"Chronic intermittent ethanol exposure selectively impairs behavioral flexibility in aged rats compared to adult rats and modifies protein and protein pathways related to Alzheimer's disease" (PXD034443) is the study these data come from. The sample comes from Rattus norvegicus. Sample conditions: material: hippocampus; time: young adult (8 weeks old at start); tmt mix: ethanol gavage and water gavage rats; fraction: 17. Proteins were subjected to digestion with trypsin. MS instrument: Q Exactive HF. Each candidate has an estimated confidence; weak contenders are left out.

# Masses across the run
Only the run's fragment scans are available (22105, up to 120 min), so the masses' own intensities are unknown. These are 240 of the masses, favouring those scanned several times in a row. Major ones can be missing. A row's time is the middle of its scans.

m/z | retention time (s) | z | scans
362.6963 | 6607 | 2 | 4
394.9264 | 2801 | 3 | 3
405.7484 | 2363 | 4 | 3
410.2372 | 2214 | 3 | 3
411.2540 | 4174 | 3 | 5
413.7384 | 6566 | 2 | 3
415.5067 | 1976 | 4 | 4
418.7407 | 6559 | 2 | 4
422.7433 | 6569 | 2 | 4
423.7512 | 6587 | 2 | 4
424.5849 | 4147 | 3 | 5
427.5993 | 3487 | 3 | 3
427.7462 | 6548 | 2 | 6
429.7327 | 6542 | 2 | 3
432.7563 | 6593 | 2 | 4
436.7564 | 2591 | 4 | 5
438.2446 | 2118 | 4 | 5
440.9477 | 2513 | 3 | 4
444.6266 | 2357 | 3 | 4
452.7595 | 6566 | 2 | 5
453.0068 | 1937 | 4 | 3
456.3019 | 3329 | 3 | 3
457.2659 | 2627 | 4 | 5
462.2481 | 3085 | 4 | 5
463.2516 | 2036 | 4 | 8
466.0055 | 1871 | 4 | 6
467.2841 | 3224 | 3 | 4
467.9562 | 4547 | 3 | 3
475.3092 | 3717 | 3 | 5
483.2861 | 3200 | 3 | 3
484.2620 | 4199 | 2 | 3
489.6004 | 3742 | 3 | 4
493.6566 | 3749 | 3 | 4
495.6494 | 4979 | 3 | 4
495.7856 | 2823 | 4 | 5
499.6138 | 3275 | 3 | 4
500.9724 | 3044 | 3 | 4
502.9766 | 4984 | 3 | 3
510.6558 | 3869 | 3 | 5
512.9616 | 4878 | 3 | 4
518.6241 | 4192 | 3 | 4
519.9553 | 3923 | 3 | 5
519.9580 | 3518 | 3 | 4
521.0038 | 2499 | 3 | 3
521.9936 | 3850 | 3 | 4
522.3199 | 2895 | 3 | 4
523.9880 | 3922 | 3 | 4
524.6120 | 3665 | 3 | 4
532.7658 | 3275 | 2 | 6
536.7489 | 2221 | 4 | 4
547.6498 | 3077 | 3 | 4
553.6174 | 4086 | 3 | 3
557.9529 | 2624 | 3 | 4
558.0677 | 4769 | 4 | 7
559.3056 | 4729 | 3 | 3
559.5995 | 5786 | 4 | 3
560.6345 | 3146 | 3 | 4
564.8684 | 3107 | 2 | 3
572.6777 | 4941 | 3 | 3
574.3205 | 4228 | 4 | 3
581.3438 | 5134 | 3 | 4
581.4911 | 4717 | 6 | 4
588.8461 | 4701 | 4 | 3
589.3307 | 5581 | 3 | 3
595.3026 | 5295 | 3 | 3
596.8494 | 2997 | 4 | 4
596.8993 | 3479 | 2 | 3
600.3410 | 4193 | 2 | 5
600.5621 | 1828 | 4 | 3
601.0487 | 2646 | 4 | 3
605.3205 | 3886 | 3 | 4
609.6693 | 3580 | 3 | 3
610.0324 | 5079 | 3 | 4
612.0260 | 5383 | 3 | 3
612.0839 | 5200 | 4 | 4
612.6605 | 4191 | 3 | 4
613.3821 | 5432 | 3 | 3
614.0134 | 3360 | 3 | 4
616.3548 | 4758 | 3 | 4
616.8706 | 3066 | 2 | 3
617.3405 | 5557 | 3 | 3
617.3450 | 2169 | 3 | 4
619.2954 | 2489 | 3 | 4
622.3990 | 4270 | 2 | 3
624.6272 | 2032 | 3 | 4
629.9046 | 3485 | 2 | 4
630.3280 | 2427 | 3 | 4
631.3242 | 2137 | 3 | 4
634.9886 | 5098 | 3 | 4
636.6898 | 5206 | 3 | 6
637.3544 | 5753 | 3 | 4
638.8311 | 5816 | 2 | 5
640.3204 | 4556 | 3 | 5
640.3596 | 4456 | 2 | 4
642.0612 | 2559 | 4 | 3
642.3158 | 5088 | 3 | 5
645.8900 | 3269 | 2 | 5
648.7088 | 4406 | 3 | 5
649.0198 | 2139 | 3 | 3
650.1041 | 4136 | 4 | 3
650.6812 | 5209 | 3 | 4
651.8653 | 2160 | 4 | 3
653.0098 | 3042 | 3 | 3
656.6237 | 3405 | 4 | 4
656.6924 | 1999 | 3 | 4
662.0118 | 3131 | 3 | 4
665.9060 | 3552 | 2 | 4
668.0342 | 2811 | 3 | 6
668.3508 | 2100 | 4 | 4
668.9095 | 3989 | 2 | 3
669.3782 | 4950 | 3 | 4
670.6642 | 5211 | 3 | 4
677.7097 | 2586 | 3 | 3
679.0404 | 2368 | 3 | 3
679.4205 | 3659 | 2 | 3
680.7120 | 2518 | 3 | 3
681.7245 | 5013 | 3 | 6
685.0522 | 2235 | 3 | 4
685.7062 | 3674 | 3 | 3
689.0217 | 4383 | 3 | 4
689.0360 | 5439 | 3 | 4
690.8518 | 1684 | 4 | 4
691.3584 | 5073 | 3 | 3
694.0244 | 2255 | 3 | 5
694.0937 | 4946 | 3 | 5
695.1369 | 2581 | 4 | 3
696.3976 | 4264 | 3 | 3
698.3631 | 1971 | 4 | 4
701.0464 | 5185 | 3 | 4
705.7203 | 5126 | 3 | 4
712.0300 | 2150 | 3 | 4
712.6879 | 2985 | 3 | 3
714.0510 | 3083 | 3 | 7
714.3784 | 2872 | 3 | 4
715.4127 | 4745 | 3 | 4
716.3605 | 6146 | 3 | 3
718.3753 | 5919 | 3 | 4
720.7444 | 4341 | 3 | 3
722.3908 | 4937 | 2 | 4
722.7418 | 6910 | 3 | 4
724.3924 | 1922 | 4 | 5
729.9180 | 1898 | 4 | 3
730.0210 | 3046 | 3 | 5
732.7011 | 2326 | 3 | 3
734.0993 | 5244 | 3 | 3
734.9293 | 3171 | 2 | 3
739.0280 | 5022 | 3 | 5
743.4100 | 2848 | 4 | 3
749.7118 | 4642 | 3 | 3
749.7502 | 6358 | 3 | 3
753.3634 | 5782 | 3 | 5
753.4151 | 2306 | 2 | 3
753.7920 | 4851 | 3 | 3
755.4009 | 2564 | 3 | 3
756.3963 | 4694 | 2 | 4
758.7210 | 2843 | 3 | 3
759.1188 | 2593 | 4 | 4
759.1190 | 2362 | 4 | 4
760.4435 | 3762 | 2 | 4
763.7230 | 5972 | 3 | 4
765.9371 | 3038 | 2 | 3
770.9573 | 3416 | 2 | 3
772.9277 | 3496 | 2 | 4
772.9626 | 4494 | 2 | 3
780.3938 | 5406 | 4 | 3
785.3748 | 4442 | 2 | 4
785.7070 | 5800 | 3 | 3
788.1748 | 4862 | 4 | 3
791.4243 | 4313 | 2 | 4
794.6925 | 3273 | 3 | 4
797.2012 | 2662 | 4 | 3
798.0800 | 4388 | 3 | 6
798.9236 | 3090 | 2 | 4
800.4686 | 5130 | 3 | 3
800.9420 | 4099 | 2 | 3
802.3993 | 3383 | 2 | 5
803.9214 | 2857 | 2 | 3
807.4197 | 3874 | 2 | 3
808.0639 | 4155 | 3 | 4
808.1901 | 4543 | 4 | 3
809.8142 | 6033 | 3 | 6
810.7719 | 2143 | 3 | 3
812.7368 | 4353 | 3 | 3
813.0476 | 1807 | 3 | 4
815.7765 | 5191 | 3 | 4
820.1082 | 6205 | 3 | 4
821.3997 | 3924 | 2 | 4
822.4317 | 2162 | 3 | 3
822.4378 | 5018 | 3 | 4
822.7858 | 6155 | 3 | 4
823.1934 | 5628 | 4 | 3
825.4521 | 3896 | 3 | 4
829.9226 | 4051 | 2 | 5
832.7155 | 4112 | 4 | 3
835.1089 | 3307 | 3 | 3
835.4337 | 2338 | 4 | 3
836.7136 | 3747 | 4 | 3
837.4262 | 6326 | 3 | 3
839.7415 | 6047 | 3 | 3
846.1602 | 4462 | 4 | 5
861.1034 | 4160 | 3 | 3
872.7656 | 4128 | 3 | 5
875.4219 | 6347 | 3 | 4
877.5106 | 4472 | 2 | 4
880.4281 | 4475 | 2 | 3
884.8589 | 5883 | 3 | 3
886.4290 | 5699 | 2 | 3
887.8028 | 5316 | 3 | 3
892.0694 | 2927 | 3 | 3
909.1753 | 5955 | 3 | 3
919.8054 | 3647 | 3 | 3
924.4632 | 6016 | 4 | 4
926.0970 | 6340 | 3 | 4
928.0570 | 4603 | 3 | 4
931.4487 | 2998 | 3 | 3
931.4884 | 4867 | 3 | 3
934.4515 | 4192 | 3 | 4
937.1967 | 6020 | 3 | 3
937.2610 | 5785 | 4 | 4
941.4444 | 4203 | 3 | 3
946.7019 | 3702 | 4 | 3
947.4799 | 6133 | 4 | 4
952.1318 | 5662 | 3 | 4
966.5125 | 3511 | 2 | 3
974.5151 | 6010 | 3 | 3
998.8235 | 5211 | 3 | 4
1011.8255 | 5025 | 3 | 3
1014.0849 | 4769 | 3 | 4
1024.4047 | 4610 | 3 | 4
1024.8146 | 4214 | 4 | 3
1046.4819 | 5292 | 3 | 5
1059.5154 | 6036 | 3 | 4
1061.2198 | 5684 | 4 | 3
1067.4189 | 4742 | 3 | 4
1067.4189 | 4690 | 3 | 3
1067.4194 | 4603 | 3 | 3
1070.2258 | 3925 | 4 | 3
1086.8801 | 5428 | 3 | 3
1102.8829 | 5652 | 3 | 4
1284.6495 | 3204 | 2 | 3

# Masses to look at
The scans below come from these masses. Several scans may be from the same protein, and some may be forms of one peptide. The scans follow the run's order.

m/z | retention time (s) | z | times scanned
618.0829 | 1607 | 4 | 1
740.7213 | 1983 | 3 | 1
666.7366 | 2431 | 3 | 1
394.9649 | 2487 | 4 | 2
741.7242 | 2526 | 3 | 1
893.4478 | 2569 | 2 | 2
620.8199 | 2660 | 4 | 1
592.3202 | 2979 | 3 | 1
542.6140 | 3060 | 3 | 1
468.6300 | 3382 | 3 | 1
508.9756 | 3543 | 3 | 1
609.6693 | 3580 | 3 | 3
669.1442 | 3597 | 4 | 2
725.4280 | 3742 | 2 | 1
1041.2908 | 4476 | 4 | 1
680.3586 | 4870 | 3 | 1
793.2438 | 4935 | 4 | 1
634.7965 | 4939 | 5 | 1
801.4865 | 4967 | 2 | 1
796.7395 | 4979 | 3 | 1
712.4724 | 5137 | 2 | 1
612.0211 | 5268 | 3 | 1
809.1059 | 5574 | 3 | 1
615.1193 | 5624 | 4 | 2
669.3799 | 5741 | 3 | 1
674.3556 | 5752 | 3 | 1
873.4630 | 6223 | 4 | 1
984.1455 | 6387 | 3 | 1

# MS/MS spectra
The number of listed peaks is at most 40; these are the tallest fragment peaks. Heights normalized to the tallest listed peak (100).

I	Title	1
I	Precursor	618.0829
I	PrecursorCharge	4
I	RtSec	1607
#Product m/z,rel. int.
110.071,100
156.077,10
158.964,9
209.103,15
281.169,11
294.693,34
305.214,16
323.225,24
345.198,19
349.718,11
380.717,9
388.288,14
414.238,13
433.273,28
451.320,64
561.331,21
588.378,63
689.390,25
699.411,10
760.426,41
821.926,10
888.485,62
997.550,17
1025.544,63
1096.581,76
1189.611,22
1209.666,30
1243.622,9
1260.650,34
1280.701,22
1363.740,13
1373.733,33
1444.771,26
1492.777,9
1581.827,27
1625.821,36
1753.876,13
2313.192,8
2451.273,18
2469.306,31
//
Suggested sequence: (tmtpro)-QQQAQHAIATEDQQHK(tmtpro) (0.99)
From: Serine/threonine-protein kinase mTOR (Mtor, P42346)
Peak identities: 451.320: y1, 588.378: y2, 294.693: y2^2+, 1189.611: y7, 1260.650: y8, 1373.733: y9, 1444.771: y10, 1581.827: y11, 433.273: b1, 561.331: b2, 689.390: b3, 760.426: b4, 888.485: b5, 1025.544: b6, 1096.581: b7, 1209.666: b8, 1280.701: b9, 1625.821: b12, 1753.876: b13, 699.411: y3-17, 414.238: y4-17^2+, 1243.622: y8-17, 1363.740: b10-18, 1492.777: b11-18, 997.550: a6, 2469.306: prec, 209.103: int(HA), 110.071: imm H, 305.214: tag ion

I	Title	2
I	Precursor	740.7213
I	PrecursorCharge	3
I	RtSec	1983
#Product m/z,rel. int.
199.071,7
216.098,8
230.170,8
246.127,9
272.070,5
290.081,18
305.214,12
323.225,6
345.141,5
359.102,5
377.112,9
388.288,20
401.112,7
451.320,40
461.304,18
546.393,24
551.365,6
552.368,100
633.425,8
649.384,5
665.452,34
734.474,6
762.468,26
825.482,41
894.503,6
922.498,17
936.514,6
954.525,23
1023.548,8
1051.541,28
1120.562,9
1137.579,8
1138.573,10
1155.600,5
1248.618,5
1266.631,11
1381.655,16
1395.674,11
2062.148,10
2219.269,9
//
Suggested sequence: LK(tmtpro)SEC(cam)ESQEC(cam)ITK(tmtpro) (0.99)
From: LanC-like protein 2 (Lancl2, F7EU69)
Peak identities: 451.320: y1, 552.368: y2, 665.452: y3, 825.482: y4, 954.525: y5, 546.393: b2, 633.425: b3, 762.468: b4, 922.498: b5, 1051.541: b6, 1138.573: b7, 1266.631: b8, 1395.674: b9, 936.514: y5-18, 1120.562: b7-18, 1248.618: b8-18, 734.474: a4, 894.503: a5, 1023.548: a6, 216.098: int(SQ), 272.070: int(EC(cam)-18), 290.081: int(EC(cam)), 345.141: int(ESQ), 359.102: int(SEC(cam)-18), 377.112: int(SEC(cam)), 649.384: int(K(tmtpro)SE), 305.214: tag ion

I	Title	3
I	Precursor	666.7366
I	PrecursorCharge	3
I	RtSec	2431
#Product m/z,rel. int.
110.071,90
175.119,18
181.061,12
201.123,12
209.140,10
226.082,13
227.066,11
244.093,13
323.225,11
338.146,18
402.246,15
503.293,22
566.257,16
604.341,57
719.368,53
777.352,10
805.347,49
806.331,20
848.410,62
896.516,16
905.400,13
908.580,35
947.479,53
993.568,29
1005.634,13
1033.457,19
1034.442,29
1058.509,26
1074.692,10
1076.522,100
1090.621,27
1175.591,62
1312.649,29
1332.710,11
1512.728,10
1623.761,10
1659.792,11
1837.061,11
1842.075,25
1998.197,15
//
Suggested sequence: (tmtpro)-GK(tmtpro)NPPPNFSK(tmtpro) (0.90)
From: Importin subunit alpha-6 (Kpna5, Q56R16)
Peak identities: 896.516: y5, 993.568: y6, 1090.621: y7, 908.580: b3, 1005.634: b4, 1998.197: prec

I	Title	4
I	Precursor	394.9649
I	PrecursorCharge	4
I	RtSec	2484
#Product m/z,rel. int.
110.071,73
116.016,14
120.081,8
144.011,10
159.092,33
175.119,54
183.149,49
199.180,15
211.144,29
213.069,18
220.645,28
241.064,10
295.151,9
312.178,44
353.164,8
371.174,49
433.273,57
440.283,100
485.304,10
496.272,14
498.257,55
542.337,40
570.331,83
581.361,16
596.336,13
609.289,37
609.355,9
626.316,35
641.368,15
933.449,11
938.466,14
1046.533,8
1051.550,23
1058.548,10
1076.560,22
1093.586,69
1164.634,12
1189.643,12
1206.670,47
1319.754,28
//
Suggested sequence: (tmtpro)-C(cam)PLLYQWHR (0.99)
From: LanC-like protein 2 (Lancl2, F7EU69)
Peak identities: 175.119: y1, 312.178: y2, 498.257: y3, 626.316: y4, 295.151: y2-17, 609.289: y4-17, 110.071: imm H, 159.092: imm W

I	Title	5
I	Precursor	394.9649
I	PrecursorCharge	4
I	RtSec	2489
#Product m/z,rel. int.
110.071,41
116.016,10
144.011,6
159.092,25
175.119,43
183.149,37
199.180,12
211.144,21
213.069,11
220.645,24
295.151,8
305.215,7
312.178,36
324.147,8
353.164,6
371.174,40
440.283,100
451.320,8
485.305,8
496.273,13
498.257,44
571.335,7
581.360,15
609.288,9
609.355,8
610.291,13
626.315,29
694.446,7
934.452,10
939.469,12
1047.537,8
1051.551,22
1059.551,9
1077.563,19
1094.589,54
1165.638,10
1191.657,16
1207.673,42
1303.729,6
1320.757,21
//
Same precursor as scan 4 and at about the same time. Shared peaks include that scan's y1, y2, y3 and y4.
Suggested sequence: (tmtpro)-C(cam)PLLYQWHR (0.99)
From: LanC-like protein 2 (Lancl2, F7EU69)
Peak identities: 175.119: y1, 312.178: y2, 498.257: y3, 626.315: y4, 295.151: y2-17, 609.288: y4-17, 110.071: imm H, 159.092: imm W, 305.215: tag ion

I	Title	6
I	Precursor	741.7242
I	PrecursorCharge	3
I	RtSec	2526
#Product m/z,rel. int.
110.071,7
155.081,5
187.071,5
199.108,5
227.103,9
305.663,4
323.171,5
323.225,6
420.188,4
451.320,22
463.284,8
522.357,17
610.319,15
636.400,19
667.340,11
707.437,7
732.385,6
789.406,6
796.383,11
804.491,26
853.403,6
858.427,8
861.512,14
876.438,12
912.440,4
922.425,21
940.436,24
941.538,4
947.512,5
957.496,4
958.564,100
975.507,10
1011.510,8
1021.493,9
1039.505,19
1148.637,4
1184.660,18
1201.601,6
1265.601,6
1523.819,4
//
Suggested sequence: (tmtpro)-SAM(ox)GEGSVPEPGPANAK(tmtpro) (0.99)
From: Amyloid beta precursor protein binding family B member 1 (Apbb1, P46933)
Peak identities: 451.320: y1, 522.357: y2, 636.400: y3, 707.437: y4, 804.491: y5, 861.512: y6, 958.564: y7, 1184.660: y9, 463.284: b2, 610.319: b3, 667.340: b4, 796.383: b5, 853.403: b6, 940.436: b7, 1039.505: b8, 1265.601: b10, 941.538: y7-17, 732.385: b5-64, 789.406: b6-64, 876.438: b7-64, 922.425: b7-18, 975.507: b8-64, 1021.493: b8-18, 1201.601: b10-64, 912.440: a7, 1011.510: a8, 155.081: int(PG), 187.071: int(GE), 199.108: int(PE-28), 227.103: int(PE), 323.171: int(PGPA)

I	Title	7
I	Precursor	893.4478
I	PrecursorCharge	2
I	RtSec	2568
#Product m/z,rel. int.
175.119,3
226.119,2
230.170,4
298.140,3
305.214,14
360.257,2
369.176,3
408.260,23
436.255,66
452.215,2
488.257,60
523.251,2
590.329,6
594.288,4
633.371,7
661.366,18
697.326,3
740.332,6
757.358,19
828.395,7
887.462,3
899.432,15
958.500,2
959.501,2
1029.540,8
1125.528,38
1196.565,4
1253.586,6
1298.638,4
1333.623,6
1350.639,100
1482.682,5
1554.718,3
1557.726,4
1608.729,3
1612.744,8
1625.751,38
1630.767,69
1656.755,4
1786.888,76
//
Suggested sequence: (tmtpro)-MPGAPEAAPGDGAGAGR (0.99)
From: a variant or close relative of Rho-associated protein kinase 2 (Rock2, Q62868)
Peak identities: 175.119: y1, 488.257: y6, 757.358: y9, 828.395: y10, 899.432: y11, 1125.528: y13, 1196.565: y14, 1253.586: y15, 1350.639: y16, 436.255: b1, 590.329: b3, 661.366: b4, 887.462: b6, 958.500: b7, 1029.540: b8, 1298.638: b11, 740.332: y9-17, 1333.623: y16-17, 408.260: a1, 633.371: a4, 226.119: int(PGA), 298.140: int(APE), 369.176: int(APEA), 452.215: int(PGAPE), 523.251: int(PGAPEA), 305.214: tag ion, 959.501: b7 isotope

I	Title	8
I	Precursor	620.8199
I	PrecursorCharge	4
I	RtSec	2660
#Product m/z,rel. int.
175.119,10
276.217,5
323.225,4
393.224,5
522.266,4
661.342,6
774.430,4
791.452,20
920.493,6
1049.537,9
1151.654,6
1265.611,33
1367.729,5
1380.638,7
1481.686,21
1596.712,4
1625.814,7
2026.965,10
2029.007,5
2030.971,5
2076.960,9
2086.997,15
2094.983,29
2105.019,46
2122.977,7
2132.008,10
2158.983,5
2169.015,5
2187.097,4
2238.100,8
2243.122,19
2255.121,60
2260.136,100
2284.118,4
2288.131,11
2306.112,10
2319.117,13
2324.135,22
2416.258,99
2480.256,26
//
Suggested sequence: (tmtpro)-M(ox)K(tmtpro)DTDSEEEIREAFR (0.99)
From: Calmodulin-1 (Calm1, P0DP29) (or a close relative)
Peak identities: 175.119: y1, 393.224: y3, 522.266: y4, 791.452: y6, 920.493: y7, 1049.537: y8, 1265.611: y10, 1380.638: y11, 1481.686: y12, 1596.712: y13, 2029.007: y14, 661.342: y5-17, 774.430: y6-17, 1151.654: b5-64, 1367.729: b7-64, 1625.814: b9-64, 2288.131: b14-18, 2480.256: prec

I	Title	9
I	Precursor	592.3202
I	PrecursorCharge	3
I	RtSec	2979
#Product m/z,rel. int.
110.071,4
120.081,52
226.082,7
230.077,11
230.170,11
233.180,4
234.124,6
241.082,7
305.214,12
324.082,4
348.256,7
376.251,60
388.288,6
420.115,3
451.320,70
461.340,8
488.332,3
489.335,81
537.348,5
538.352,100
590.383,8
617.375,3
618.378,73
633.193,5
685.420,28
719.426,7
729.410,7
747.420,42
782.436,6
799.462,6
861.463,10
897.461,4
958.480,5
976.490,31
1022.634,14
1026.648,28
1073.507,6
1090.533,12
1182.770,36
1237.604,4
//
Suggested sequence: (tmtpro)-ALEENN(deam)NFSK(tmtpro) (0.50) / (tmtpro)-AIEENN(deam)NFSK(tmtpro) (0.50)
The sequence fits with Ile and with Leu.
From: Stathmin-2 (Stmn2, P21818) (or a close relative)
Peak identities, assuming the first: 451.320: y1, 538.352: y2, 685.420: y3, 799.462: y4, 376.251: b1, 489.335: b2, 618.378: b3, 747.420: b4, 861.463: b5, 976.490: b6, 1090.533: b7, 1237.604: b8, 782.436: y4-17, 897.461: y5-17, 729.410: b4-18, 958.480: b6-18, 1073.507: b7-17, 348.256: a1, 461.340: a2, 590.383: a3, 719.426: a4, 230.077: int(NN(deam)), 120.081: imm F, 305.214: tag ion

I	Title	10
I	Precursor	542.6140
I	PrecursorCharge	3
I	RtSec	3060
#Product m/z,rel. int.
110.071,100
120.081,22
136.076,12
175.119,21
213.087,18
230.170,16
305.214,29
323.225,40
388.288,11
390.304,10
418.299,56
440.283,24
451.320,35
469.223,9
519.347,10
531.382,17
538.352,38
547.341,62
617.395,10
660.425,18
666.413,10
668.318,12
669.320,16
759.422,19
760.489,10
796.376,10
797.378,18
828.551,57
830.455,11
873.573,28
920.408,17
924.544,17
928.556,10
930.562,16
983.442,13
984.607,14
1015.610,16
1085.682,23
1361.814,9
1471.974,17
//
Suggested sequence: (tmtpro)-LEPN(deam)AQAQMYR (0.95)
From: AP-2 complex subunit alpha (Ap2a1, D3ZUY8)
Peak identities: 175.119: y1, 469.223: y3, 668.318: y5, 796.376: y6, 418.299: b1, 547.341: b2, 759.422: b4, 830.455: b5, 390.304: a1, 519.347: a2, 136.076: imm Y, 305.214: tag ion

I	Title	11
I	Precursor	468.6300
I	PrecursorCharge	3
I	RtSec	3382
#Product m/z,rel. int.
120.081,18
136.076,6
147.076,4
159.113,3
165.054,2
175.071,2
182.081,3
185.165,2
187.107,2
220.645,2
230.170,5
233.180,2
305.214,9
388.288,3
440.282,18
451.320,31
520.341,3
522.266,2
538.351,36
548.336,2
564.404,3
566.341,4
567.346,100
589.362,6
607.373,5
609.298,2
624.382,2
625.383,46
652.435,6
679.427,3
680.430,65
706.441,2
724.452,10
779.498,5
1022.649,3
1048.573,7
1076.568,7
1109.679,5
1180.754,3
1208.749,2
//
Suggested sequence: (tmtpro)-YVIVSSK(tmtpro) (0.99)
From: Rho-associated protein kinase 2 (Rock2, Q62868)
Peak identities: 451.320: y1, 538.351: y2, 625.383: y3, 724.452: y4, 567.346: b2, 680.430: b3, 779.498: b4, 520.341: y2-18, 607.373: y3-18, 706.441: y4-18, 440.282: a1, 652.435: a3, 147.076: int(SS-28), 159.113: int(VS-28), 175.071: int(SS), 187.107: int(VS), 136.076: imm Y, 305.214: tag ion

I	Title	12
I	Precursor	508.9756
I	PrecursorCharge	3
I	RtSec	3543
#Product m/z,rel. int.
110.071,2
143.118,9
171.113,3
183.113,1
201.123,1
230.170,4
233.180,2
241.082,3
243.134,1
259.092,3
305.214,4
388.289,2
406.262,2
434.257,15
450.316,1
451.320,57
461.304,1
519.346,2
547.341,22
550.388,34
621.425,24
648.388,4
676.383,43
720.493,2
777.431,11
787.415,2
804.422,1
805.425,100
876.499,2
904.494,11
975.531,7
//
Suggested sequence: (tmtpro)-ELEEVAVK(tmtpro) (0.99)
From: T-complex 11 like 1 (Tcp11l1, A0A8I5ZPS2)
Peak identities: 451.320: y1, 550.388: y2, 621.425: y3, 720.493: y4, 434.257: b1, 547.341: b2, 676.383: b3, 805.425: b4, 904.494: b5, 975.531: b6, 787.415: b4-18, 406.262: a1, 519.346: a2, 648.388: a3, 777.431: a4, 876.499: a5, 143.118: int(VA-28), 171.113: int(VA), 241.082: int(EE-18), 243.134: int(LE), 259.092: int(EE), 305.214: tag ion

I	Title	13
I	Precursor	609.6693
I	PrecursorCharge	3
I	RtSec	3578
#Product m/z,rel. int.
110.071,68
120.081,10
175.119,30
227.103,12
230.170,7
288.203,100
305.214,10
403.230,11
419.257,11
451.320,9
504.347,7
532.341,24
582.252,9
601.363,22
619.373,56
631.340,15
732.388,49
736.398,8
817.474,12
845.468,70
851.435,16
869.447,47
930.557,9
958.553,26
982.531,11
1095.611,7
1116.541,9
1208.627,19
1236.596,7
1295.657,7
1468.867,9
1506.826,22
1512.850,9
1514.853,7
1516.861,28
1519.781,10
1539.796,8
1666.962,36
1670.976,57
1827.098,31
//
Suggested sequence: (tmtpro)-GGLSPEIHTLDDIR (0.99)
From: Serine/threonine-protein phosphatase 2B catalytic subunit beta isoform (Ppp3cb, P20651)
Peak identities: 175.119: y1, 288.203: y2, 403.230: y3, 631.340: y5, 732.388: y6, 869.447: y7, 982.531: y8, 1208.627: y10, 1295.657: y11, 419.257: b2, 532.341: b3, 619.373: b4, 845.468: b6, 958.553: b7, 1095.611: b8, 1539.796: b12, 851.435: y7-18, 601.363: b4-18, 504.347: a3, 817.474: a6, 930.557: a7, 227.103: int(PE), 110.071: imm H, 305.214: tag ion

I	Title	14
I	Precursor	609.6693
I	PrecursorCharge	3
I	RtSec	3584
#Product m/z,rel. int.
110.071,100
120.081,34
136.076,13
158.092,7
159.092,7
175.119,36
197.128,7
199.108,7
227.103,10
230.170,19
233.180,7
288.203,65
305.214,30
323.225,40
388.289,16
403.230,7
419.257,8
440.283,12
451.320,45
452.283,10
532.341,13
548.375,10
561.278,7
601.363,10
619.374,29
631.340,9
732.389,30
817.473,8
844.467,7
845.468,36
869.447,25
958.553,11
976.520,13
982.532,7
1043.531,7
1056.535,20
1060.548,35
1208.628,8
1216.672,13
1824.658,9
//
The same precursor as scan 13 and at about the same time. The peaks in common include that scan's y1, y2, y3, y5, y6, y7, y8 and y10.
Suggested sequence: (tmtpro)-GGLSPEIHTLDDIR (0.99)
From: Serine/threonine-protein phosphatase 2B catalytic subunit beta isoform (Ppp3cb, P20651)
Peak identities: 175.119: y1, 288.203: y2, 403.230: y3, 631.340: y5, 732.389: y6, 869.447: y7, 982.532: y8, 1208.628: y10, 419.257: b2, 532.341: b3, 619.374: b4, 845.468: b6, 958.553: b7, 158.092: y1-17, 601.363: b4-18, 817.473: a6, 199.108: int(PE-28), 227.103: int(PE), 110.071: imm H, 305.214: tag ion

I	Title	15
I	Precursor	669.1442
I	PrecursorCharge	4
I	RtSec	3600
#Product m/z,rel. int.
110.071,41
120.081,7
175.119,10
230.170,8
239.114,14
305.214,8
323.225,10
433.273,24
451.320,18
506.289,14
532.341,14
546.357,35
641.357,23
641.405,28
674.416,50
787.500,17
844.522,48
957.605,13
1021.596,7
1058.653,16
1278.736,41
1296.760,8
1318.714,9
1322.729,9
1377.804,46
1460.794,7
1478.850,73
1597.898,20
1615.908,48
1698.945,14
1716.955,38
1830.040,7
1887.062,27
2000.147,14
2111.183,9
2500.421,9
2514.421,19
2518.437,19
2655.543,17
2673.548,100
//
Suggested sequence: (tmtpro)-GAIQLGITHTVGSLSTK(tmtpro)PER (0.99)
From: Phosphatidylinositol 4-phosphate 5-kinase type-1 alpha (Pip5k1a, D3ZSI8)
Peak identities: 175.119: y1, 1021.596: y6, 1278.736: y9, 1377.804: y10, 1478.850: y11, 1615.908: y12, 1716.955: y13, 1830.040: y14, 1887.062: y15, 2000.147: y16, 433.273: b2, 546.357: b3, 674.416: b4, 787.500: b5, 844.522: b6, 957.605: b7, 1058.653: b8, 1296.760: b10, 1597.898: y12-18, 1698.945: y13-18, 2111.183: y17-17, 2673.548: prec, 239.114: int(TH), 110.071: imm H, 305.214: tag ion

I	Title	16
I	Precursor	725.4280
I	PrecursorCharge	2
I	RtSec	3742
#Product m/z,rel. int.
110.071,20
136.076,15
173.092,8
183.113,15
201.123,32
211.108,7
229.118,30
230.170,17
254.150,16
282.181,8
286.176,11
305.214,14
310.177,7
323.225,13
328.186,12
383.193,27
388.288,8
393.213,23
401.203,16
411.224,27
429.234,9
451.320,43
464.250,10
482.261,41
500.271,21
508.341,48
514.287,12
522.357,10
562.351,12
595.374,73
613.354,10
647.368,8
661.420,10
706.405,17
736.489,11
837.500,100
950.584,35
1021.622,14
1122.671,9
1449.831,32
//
Suggested sequence: EVVTAIIESGK(tmtpro) (0.99)
From: LanC-like protein 2 (Lancl2, F7EU69)
Peak identities: 451.320: y1, 508.341: y2, 595.374: y3, 837.500: y5, 950.584: y6, 1021.622: y7, 1122.671: y8, 229.118: b2, 328.186: b3, 429.234: b4, 500.271: b5, 613.354: b6, 706.405: y4-18, 211.108: b2-18, 310.177: b3-18, 411.224: b4-18, 482.261: b5-18, 201.123: a2, 173.092: int(TA), 286.176: int(TAI), 305.214: tag ion

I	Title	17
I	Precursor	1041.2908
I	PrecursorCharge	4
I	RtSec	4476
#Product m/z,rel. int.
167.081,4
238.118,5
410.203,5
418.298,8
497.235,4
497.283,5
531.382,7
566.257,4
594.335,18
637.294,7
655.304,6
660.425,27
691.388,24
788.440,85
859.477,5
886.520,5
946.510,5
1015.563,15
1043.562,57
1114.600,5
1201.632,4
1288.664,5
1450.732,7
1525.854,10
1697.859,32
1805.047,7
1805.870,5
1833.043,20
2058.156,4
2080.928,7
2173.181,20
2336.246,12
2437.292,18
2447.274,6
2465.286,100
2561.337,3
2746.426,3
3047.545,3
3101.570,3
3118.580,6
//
Suggested sequence: (tmtpro)-LLEPEEPGLSRPPLPQDYEPPSQSSAPSAPPPPPQR (0.99)
From: Afadin (Afdn, O35889)
Peak identities: 497.283: y4, 594.335: y5, 691.388: y6, 788.440: y7, 859.477: y8, 946.510: y9, 1043.562: y10, 1114.600: y11, 1201.632: y12, 1288.664: y13, 1697.859: y17, 418.298: b1, 531.382: b2, 660.425: b3, 886.520: b5, 1015.563: b6, 1525.854: b11, 1833.043: b14, 2058.156: b16, 2173.181: b17, 2336.246: b18, 2465.286: b19, 2746.426: b22, 2447.274: b19-18, 3101.570: b26-18, 1805.047: a14, 2437.292: a19, 410.203: int(PPSQ), 497.235: int(PPSQS)

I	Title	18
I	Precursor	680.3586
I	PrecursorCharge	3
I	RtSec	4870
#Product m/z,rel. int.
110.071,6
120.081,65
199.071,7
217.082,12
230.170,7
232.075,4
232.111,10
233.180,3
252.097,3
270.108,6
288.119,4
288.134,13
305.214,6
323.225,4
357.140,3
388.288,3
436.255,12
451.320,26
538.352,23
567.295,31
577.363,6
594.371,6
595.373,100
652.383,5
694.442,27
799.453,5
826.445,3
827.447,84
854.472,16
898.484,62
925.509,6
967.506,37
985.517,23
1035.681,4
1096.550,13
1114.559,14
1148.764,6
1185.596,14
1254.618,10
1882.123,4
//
Suggested sequence: (tmtpro)-MMLFASEAC(cam)VGSK(tmtpro) (0.99)
From: Glucosylceramidase (Gba1, B2RYC9)
Peak identities: 451.320: y1, 538.352: y2, 595.373: y3, 694.442: y4, 854.472: y5, 925.509: y6, 436.255: b1, 567.295: b2, 827.447: b4, 898.484: b5, 985.517: b6, 1114.559: b7, 1185.596: b8, 577.363: y3-18, 967.506: b6-18, 1096.550: b7-18, 652.383: a3, 799.453: a4, 199.071: int(SE-18), 217.082: int(SE), 232.075: int(AC(cam)), 270.108: int(ASE-18), 288.119: int(ASE), 120.081: imm F, 305.214: tag ion

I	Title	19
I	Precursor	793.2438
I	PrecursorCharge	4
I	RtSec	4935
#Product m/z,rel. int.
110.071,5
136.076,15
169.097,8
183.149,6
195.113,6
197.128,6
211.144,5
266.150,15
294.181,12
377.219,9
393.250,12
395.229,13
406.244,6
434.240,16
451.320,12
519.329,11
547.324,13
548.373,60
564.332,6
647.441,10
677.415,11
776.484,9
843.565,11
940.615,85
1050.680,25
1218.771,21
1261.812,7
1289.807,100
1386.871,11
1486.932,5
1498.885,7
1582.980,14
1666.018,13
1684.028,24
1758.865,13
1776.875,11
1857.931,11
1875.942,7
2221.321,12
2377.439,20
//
Suggested sequence: (tmtpro)-LK(tmtpro)AEPAAPPVTPPAPALPPVVPK(tmtpro) (0.99)
From: Protein PRRC2A (Prrc2a, Q6MG48)
Peak identities: 451.320: y1, 548.373: y2, 647.441: y3, 843.565: y5, 940.615: y6, 1486.932: y12, 1050.680: b4, 1218.771: b6, 1289.807: b7, 1386.871: b8, 1582.980: b10, 1684.028: b11, 1666.018: b11-18, 1261.812: a7, 169.097: int(PA), 183.149: int(LP-28), 195.113: int(PP), 197.128: int(PV), 211.144: int(LP), 266.150: int(APP), 294.181: int(PPV), 393.250: int(PPVV), 395.229: int(PPVT), 434.240: int(PAAPP), 547.324: int(PPAPAL)

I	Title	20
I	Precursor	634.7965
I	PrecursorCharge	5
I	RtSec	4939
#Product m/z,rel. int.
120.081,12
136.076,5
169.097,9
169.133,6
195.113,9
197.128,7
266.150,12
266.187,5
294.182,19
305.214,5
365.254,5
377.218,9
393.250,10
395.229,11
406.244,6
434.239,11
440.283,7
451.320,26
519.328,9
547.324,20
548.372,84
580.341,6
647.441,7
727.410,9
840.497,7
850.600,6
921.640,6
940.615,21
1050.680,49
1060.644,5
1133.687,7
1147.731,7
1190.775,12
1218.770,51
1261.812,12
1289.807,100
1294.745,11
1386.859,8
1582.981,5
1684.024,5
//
The same neutral mass as scan 19, at another charge and at about the same time. Shared peaks include that scan's b7, b8, b10, b11, y1, y2, y3 and y6.
Suggested sequence: (tmtpro)-LK(tmtpro)AEPAAPPVTPPAPALPPVVPK(tmtpro) (0.99)
From: Protein PRRC2A (Prrc2a, Q6MG48)
Peak identities: 451.320: y1, 548.372: y2, 647.441: y3, 940.615: y6, 1060.644: y19^2+, 850.600: b2, 921.640: b3, 1050.680: b4, 1147.731: b5, 1218.770: b6, 1289.807: b7, 1386.859: b8, 1582.981: b10, 1684.024: b11, 1190.775: a6, 1261.812: a7, 169.097: int(PA), 169.133: int(PV-28), 195.113: int(PP), 197.128: int(PV), 266.150: int(APP), 294.182: int(PPV), 393.250: int(PPVV), 395.229: int(PPVT), 434.239: int(PAAPP), 547.324: int(PPAPAL), 305.214: tag ion

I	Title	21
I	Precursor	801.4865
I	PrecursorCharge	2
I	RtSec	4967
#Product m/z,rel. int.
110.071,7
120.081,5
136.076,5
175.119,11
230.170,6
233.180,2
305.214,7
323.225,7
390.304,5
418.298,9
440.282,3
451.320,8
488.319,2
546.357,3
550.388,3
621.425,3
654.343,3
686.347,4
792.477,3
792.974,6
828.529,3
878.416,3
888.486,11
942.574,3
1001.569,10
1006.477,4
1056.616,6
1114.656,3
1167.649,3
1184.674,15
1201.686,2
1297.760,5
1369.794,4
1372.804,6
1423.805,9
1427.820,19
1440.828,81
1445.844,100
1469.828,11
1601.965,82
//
Suggested sequence: (tmtpro)-LQNNNLLSIIR (0.99)
From: Serine/threonine-protein phosphatase 2B catalytic subunit beta isoform (Ppp3cb, P20651)
Peak identities: 175.119: y1, 488.319: y4, 828.529: y7, 942.574: y8, 1056.616: y9, 1184.674: y10, 418.298: b1, 546.357: b2, 888.486: b5, 1001.569: b6, 1114.656: b7, 1201.686: b8, 1167.649: y10-17, 390.304: a1, 792.477: prec-18^2+, 792.974: prec-17^2+, 1601.965: prec, 305.214: tag ion

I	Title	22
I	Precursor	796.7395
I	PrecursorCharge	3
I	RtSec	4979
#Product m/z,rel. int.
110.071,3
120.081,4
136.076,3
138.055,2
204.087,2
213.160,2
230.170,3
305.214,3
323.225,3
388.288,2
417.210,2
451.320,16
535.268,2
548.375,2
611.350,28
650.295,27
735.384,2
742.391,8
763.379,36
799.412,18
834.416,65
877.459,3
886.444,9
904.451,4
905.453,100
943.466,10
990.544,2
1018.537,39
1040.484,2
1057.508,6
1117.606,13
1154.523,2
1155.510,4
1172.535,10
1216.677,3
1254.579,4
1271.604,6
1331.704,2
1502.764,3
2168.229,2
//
Suggested sequence: (tmtpro)-DDDIAALVVDNGSGMC(cam)K(tmtpro) (0.99)
From: Actin, cytoplasmic 1 (Actb, P60711)
Peak identities: 451.320: y1, 611.350: y2, 742.391: y3, 799.412: y4, 886.444: y5, 943.466: y6, 1057.508: y7, 1172.535: y8, 1271.604: y9, 535.268: b2, 650.295: b3, 763.379: b4, 834.416: b5, 905.453: b6, 1018.537: b7, 1117.606: b8, 1216.677: b9, 1331.704: b10, 1502.764: b12, 1040.484: y7-17, 1154.523: y8-18, 1155.510: y8-17, 1254.579: y9-17, 735.384: a4, 877.459: a6, 990.544: a7, 213.160: int(LV), 305.214: tag ion

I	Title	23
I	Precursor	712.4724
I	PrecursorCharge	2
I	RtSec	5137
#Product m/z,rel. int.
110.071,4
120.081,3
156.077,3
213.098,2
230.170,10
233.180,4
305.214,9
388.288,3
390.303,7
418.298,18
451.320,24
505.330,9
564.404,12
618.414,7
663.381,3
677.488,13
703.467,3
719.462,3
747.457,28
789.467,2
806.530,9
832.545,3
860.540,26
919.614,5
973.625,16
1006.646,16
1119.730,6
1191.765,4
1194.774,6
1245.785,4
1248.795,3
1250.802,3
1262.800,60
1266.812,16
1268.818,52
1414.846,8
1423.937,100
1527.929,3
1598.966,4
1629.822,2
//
Suggested sequence: (tmtpro)-LSLELLK(tmtpro) (0.85) / (tmtpro)-LSLELIK(tmtpro) (0.05) / (tmtpro)-LSIEILK(tmtpro) (0.05)
The sequence fits with Ile and with Leu.
From: Serine/threonine-protein kinase mTOR (Mtor, P42346) (or a close relative)
Peak identities, assuming the first: 451.320: y1, 564.404: y2, 677.488: y3, 806.530: y4, 919.614: y5, 1006.646: y6, 418.298: b1, 505.330: b2, 618.414: b3, 747.457: b4, 860.540: b5, 973.625: b6, 390.303: a1, 719.462: a4, 832.545: a5, 703.467: prec-18^2+, 1423.937: prec, 305.214: tag ion

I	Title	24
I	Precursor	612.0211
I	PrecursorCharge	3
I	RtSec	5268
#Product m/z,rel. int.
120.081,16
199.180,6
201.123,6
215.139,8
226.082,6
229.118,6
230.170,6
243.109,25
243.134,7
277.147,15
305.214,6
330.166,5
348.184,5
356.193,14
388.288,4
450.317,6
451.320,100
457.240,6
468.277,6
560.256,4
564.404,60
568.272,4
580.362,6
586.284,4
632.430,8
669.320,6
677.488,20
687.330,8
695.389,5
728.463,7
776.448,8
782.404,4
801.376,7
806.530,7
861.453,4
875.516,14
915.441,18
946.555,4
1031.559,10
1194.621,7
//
Suggested sequence: NQITETLDLELIK(tmtpro) (0.99)
From: T-complex 11 like 1 (Tcp11l1, A0A8I5ZPS2)
Peak identities: 451.320: y1, 564.404: y2, 677.488: y3, 806.530: y4, 243.109: b2, 356.193: b3, 457.240: b4, 586.284: b5, 687.330: b6, 915.441: b8, 226.082: b2-17, 568.272: b5-18, 669.320: b6-18, 782.404: b7-18, 201.123: int(LD-28), 215.139: int(IT), 229.118: int(LD), 243.134: int(LE), 330.166: int(TLD), 305.214: tag ion

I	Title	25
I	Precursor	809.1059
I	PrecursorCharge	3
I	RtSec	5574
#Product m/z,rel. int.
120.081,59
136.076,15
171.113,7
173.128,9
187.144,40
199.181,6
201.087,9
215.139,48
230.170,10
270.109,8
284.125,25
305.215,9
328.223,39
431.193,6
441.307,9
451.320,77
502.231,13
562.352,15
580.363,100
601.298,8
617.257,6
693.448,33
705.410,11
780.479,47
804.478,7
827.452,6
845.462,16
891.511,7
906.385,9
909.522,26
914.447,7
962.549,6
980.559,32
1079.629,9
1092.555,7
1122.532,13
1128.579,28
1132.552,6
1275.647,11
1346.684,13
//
Suggested sequence: TILLSTTDPADFAVAESLEK(tmtpro) (0.99)
From: Afadin (Afdn, O35889)
Peak identities: 451.320: y1, 580.363: y2, 693.448: y3, 780.479: y4, 909.522: y5, 980.559: y6, 1079.629: y7, 215.139: b2, 328.223: b3, 441.307: b4, 845.462: b8, 1128.579: b11, 1275.647: b12, 1346.684: b13, 562.352: y2-18, 891.511: y5-18, 962.549: y6-18, 827.452: b8-18, 187.144: a2, 171.113: int(AV), 201.087: int(AE), 284.125: int(DPA), 431.193: int(PADF), 502.231: int(PADFA), 601.298: int(PADFAV), 120.081: imm F, 305.215: tag ion

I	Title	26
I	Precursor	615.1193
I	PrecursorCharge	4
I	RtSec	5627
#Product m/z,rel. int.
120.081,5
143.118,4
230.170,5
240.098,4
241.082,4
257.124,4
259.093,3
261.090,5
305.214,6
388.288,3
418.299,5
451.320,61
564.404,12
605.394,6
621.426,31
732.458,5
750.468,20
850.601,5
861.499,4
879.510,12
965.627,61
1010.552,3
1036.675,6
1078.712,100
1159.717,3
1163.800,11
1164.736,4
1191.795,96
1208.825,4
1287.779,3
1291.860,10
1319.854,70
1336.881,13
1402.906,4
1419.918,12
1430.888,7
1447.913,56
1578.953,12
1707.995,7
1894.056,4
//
Suggested sequence: (tmtpro)-IK(tmtpro)DLLQQMEEGLK(tmtpro) (0.99)
From: LanC-like protein 2 (Lancl2, F7EU69)
Peak identities: 451.320: y1, 564.404: y2, 621.426: y3, 750.468: y4, 879.510: y5, 1010.552: y6, 418.299: b1, 850.601: b2, 965.627: b3, 1078.712: b4, 1191.795: b5, 1319.854: b6, 1447.913: b7, 1578.953: b8, 1707.995: b9, 1894.056: b11, 732.458: y4-18, 861.499: y5-18, 1430.888: b7-17, 1163.800: a5, 1291.860: a6, 1419.918: a7, 241.082: int(EE-18), 257.124: int(QQ), 259.093: int(EE), 261.090: int(ME), 305.214: tag ion

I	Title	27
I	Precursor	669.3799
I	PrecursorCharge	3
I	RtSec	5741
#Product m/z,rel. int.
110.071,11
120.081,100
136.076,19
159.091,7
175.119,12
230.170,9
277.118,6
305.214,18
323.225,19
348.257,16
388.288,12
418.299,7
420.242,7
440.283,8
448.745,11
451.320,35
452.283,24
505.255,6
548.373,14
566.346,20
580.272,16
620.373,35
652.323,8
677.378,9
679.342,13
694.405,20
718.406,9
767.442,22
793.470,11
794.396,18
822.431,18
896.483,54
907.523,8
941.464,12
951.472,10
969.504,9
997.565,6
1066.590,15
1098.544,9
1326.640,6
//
Suggested sequence: (tmtpro)-FPAFELGFVQK(tmtpro)D (0.99)
From: LanC-like protein 2 (Lancl2, F7EU69)
Peak identities: 566.346: y2, 694.405: y3, 793.470: y4, 997.565: y6, 452.283: b1, 620.373: b3, 767.442: b4, 896.483: b5, 1066.590: b7, 677.378: y3-17, 277.118: int(FE), 120.081: imm F, 305.214: tag ion

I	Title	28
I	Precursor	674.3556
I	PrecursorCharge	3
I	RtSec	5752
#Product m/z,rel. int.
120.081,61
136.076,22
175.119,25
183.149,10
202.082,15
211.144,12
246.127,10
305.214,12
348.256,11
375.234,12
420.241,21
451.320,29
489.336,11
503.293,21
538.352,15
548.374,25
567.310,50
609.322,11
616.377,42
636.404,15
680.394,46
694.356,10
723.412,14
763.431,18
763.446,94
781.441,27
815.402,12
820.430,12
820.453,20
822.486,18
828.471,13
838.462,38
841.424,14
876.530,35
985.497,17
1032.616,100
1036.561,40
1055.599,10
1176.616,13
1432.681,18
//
Suggested sequence: (tmtpro)-DFLTGM(ox)C(cam)LFLQSLR (0.99)
From: Mannose-1-phosphate guanylyltransferase catalytic subunit beta (Gmppb, A6I329)
Peak identities: 175.119: y1, 375.234: y3, 503.293: y4, 616.377: y5, 763.446: y6, 876.530: y7, 1036.561: y8, 420.241: b1, 567.310: b2, 680.394: b3, 781.441: b4, 838.462: b5, 985.497: b6, 1176.616: y10-64, 763.431: b4-18, 820.453: b5-18, 120.081: imm F, 305.214: tag ion

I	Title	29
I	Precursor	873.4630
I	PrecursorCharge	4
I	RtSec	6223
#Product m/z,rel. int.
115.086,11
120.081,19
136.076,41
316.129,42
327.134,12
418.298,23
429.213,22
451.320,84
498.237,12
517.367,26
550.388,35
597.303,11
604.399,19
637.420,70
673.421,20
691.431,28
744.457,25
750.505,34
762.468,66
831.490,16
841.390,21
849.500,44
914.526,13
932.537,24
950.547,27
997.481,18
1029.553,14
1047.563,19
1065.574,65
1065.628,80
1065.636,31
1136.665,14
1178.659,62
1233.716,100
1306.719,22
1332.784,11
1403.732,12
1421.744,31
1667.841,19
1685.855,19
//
Suggested sequence: (tmtpro)-IVSSASTDLQDYTYYFVPAPW(diox)LSVK(tmtpro) (0.90)
From: AP-2 complex subunit alpha (Ap2a1, D3ZUY8)
Peak identities: 451.320: y1, 550.388: y2, 637.420: y3, 750.505: y4, 1065.628: y6, 1136.665: y7, 1233.716: y8, 1332.784: y9, 418.298: b1, 517.367: b2, 604.399: b3, 691.431: b4, 762.468: b5, 849.500: b6, 950.547: b7, 1065.574: b8, 1178.659: b9, 1306.719: b10, 1421.744: b11, 1685.855: b13, 673.421: b4-18, 744.457: b5-18, 831.490: b6-18, 932.537: b7-18, 1047.563: b8-18, 1403.732: b11-18, 1667.841: b13-18, 316.129: int(PW(diox)), 327.134: int(YY), 429.213: int(PW(diox)L), 597.303: int(PAPW(diox)L), 120.081: imm F, 136.076: imm Y

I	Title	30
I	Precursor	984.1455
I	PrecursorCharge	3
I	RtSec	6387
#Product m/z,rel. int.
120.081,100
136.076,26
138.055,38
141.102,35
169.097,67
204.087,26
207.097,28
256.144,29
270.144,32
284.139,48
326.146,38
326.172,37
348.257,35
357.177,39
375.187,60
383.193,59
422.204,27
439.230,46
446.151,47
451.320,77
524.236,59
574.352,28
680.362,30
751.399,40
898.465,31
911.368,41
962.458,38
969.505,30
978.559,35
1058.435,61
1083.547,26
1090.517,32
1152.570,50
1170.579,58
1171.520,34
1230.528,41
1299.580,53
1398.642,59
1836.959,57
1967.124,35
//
Suggested sequence: (tmtpro)-DIM(ox)AFANSPWVVQLFC(cam)AFQDDR (0.99)
From: Rho-associated protein kinase 2 (Rock2, Q62868)
Peak identities: 911.368: y7, 1058.435: y8, 1171.520: y9, 1299.580: y10, 1398.642: y11, 680.362: b3, 751.399: b4, 898.465: b5, 969.505: b6, 1083.547: b7, 1170.579: b8, 1152.570: b8-18, 120.081: imm F

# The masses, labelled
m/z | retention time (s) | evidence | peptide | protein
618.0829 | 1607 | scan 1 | (tmtpro)-QQQAQHAIATEDQQHK(tmtpro) | Mtor
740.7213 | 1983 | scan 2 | LK(tmtpro)SEC(cam)ESQEC(cam)ITK(tmtpro) | Lancl2
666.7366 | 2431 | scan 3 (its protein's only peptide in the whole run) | (tmtpro)-GK(tmtpro)NPPPNFSK(tmtpro) | Kpna5 (rests on one peptide)
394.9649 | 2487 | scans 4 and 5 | (tmtpro)-C(cam)PLLYQWHR | Lancl2
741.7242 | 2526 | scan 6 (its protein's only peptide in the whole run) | (tmtpro)-SAM(ox)GEGSVPEPGPANAK(tmtpro) | Apbb1 (rests on one peptide)
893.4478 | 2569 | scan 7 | (tmtpro)-MPGAPEAAPGDGAGAGR | a variant or close relative of Rock2
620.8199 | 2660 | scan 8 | (tmtpro)-M(ox)K(tmtpro)DTDSEEEIREAFR | Calm1 (or a close relative)
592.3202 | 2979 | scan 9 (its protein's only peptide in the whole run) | (tmtpro)-ALEENN(deam)NFSK(tmtpro) (I or L uncertain) | Stmn2 (or a close relative) (rests on one peptide)
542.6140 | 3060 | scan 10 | (tmtpro)-LEPN(deam)AQAQMYR | Ap2a1
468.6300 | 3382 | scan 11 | (tmtpro)-YVIVSSK(tmtpro) | Rock2
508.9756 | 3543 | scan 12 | (tmtpro)-ELEEVAVK(tmtpro) | Tcp11l1
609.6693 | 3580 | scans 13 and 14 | (tmtpro)-GGLSPEIHTLDDIR | Ppp3cb
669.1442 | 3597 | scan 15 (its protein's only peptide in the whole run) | (tmtpro)-GAIQLGITHTVGSLSTK(tmtpro)PER | Pip5k1a (rests on one peptide)
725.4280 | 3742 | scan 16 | EVVTAIIESGK(tmtpro) | Lancl2
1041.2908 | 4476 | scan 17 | (tmtpro)-LLEPEEPGLSRPPLPQDYEPPSQSSAPSAPPPPPQR | Afdn
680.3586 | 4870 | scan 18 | (tmtpro)-MMLFASEAC(cam)VGSK(tmtpro) | Gba1
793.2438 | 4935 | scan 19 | (tmtpro)-LK(tmtpro)AEPAAPPVTPPAPALPPVVPK(tmtpro) | Prrc2a
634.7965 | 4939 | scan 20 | (tmtpro)-LK(tmtpro)AEPAAPPVTPPAPALPPVVPK(tmtpro) | Prrc2a
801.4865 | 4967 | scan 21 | (tmtpro)-LQNNNLLSIIR | Ppp3cb
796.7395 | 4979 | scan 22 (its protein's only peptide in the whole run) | (tmtpro)-DDDIAALVVDNGSGMC(cam)K(tmtpro) | Actb (rests on one peptide)
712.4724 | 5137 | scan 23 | (tmtpro)-LSLELLK(tmtpro) | Mtor (or a close relative)
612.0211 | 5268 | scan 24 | NQITETLDLELIK(tmtpro) | Tcp11l1
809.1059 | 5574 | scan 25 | TILLSTTDPADFAVAESLEK(tmtpro) | Afdn
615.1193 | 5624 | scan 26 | (tmtpro)-IK(tmtpro)DLLQQMEEGLK(tmtpro) | Lancl2
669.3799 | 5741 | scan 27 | (tmtpro)-FPAFELGFVQK(tmtpro)D | Lancl2
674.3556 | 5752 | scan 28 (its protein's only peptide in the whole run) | (tmtpro)-DFLTGM(ox)C(cam)LFLQSLR | Gmppb (rests on one peptide)
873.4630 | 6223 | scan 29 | (tmtpro)-IVSSASTDLQDYTYYFVPAPW(diox)LSVK(tmtpro) | Ap2a1
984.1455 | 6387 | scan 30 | (tmtpro)-DIM(ox)AFANSPWVVQLFC(cam)AFQDDR | Rock2

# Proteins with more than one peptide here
- Scans 1 and 23: 2 peptides of Serine/threonine-protein kinase mTOR (Mtor, P42346). These scans cover residues 1287-1293 and 1725-1740 of its 2549 residues. 1 of the peptides could also come from a close relative.
- Scans 2, 4, 5, 16, 26 and 27: 5 peptides of LanC-like protein 2 (Lancl2, F7EU69). These scans cover residues 101-113, 185-197, 246-256, 268-276 and 459-470 of its 470 residues.
- Scans 7, 11 and 30: 3 peptides of Rho-associated protein kinase 2 (Rock2, Q62868) or of its close relatives.
- Scans 10 and 29: 2 peptides of AP-2 complex subunit alpha (Ap2a1, D3ZUY8). These scans cover residues 236-260 and 945-955 of its 977 residues.
- Scans 12 and 24: 2 peptides of T-complex 11 like 1 (Tcp11l1, A0A8I5ZPS2). These scans cover residues 154-166 and 475-482 of its 548 residues.
- Scans 13, 14 and 21: 2 peptides of Serine/threonine-protein phosphatase 2B catalytic subunit beta isoform (Ppp3cb, P20651). These scans cover residues 209-222 and 278-288 of its 525 residues.
- Scans 17 and 25: 2 peptides of Afadin (Afdn, O35889). These scans cover residues 265-284 and 1680-1715 of its 1829 residues.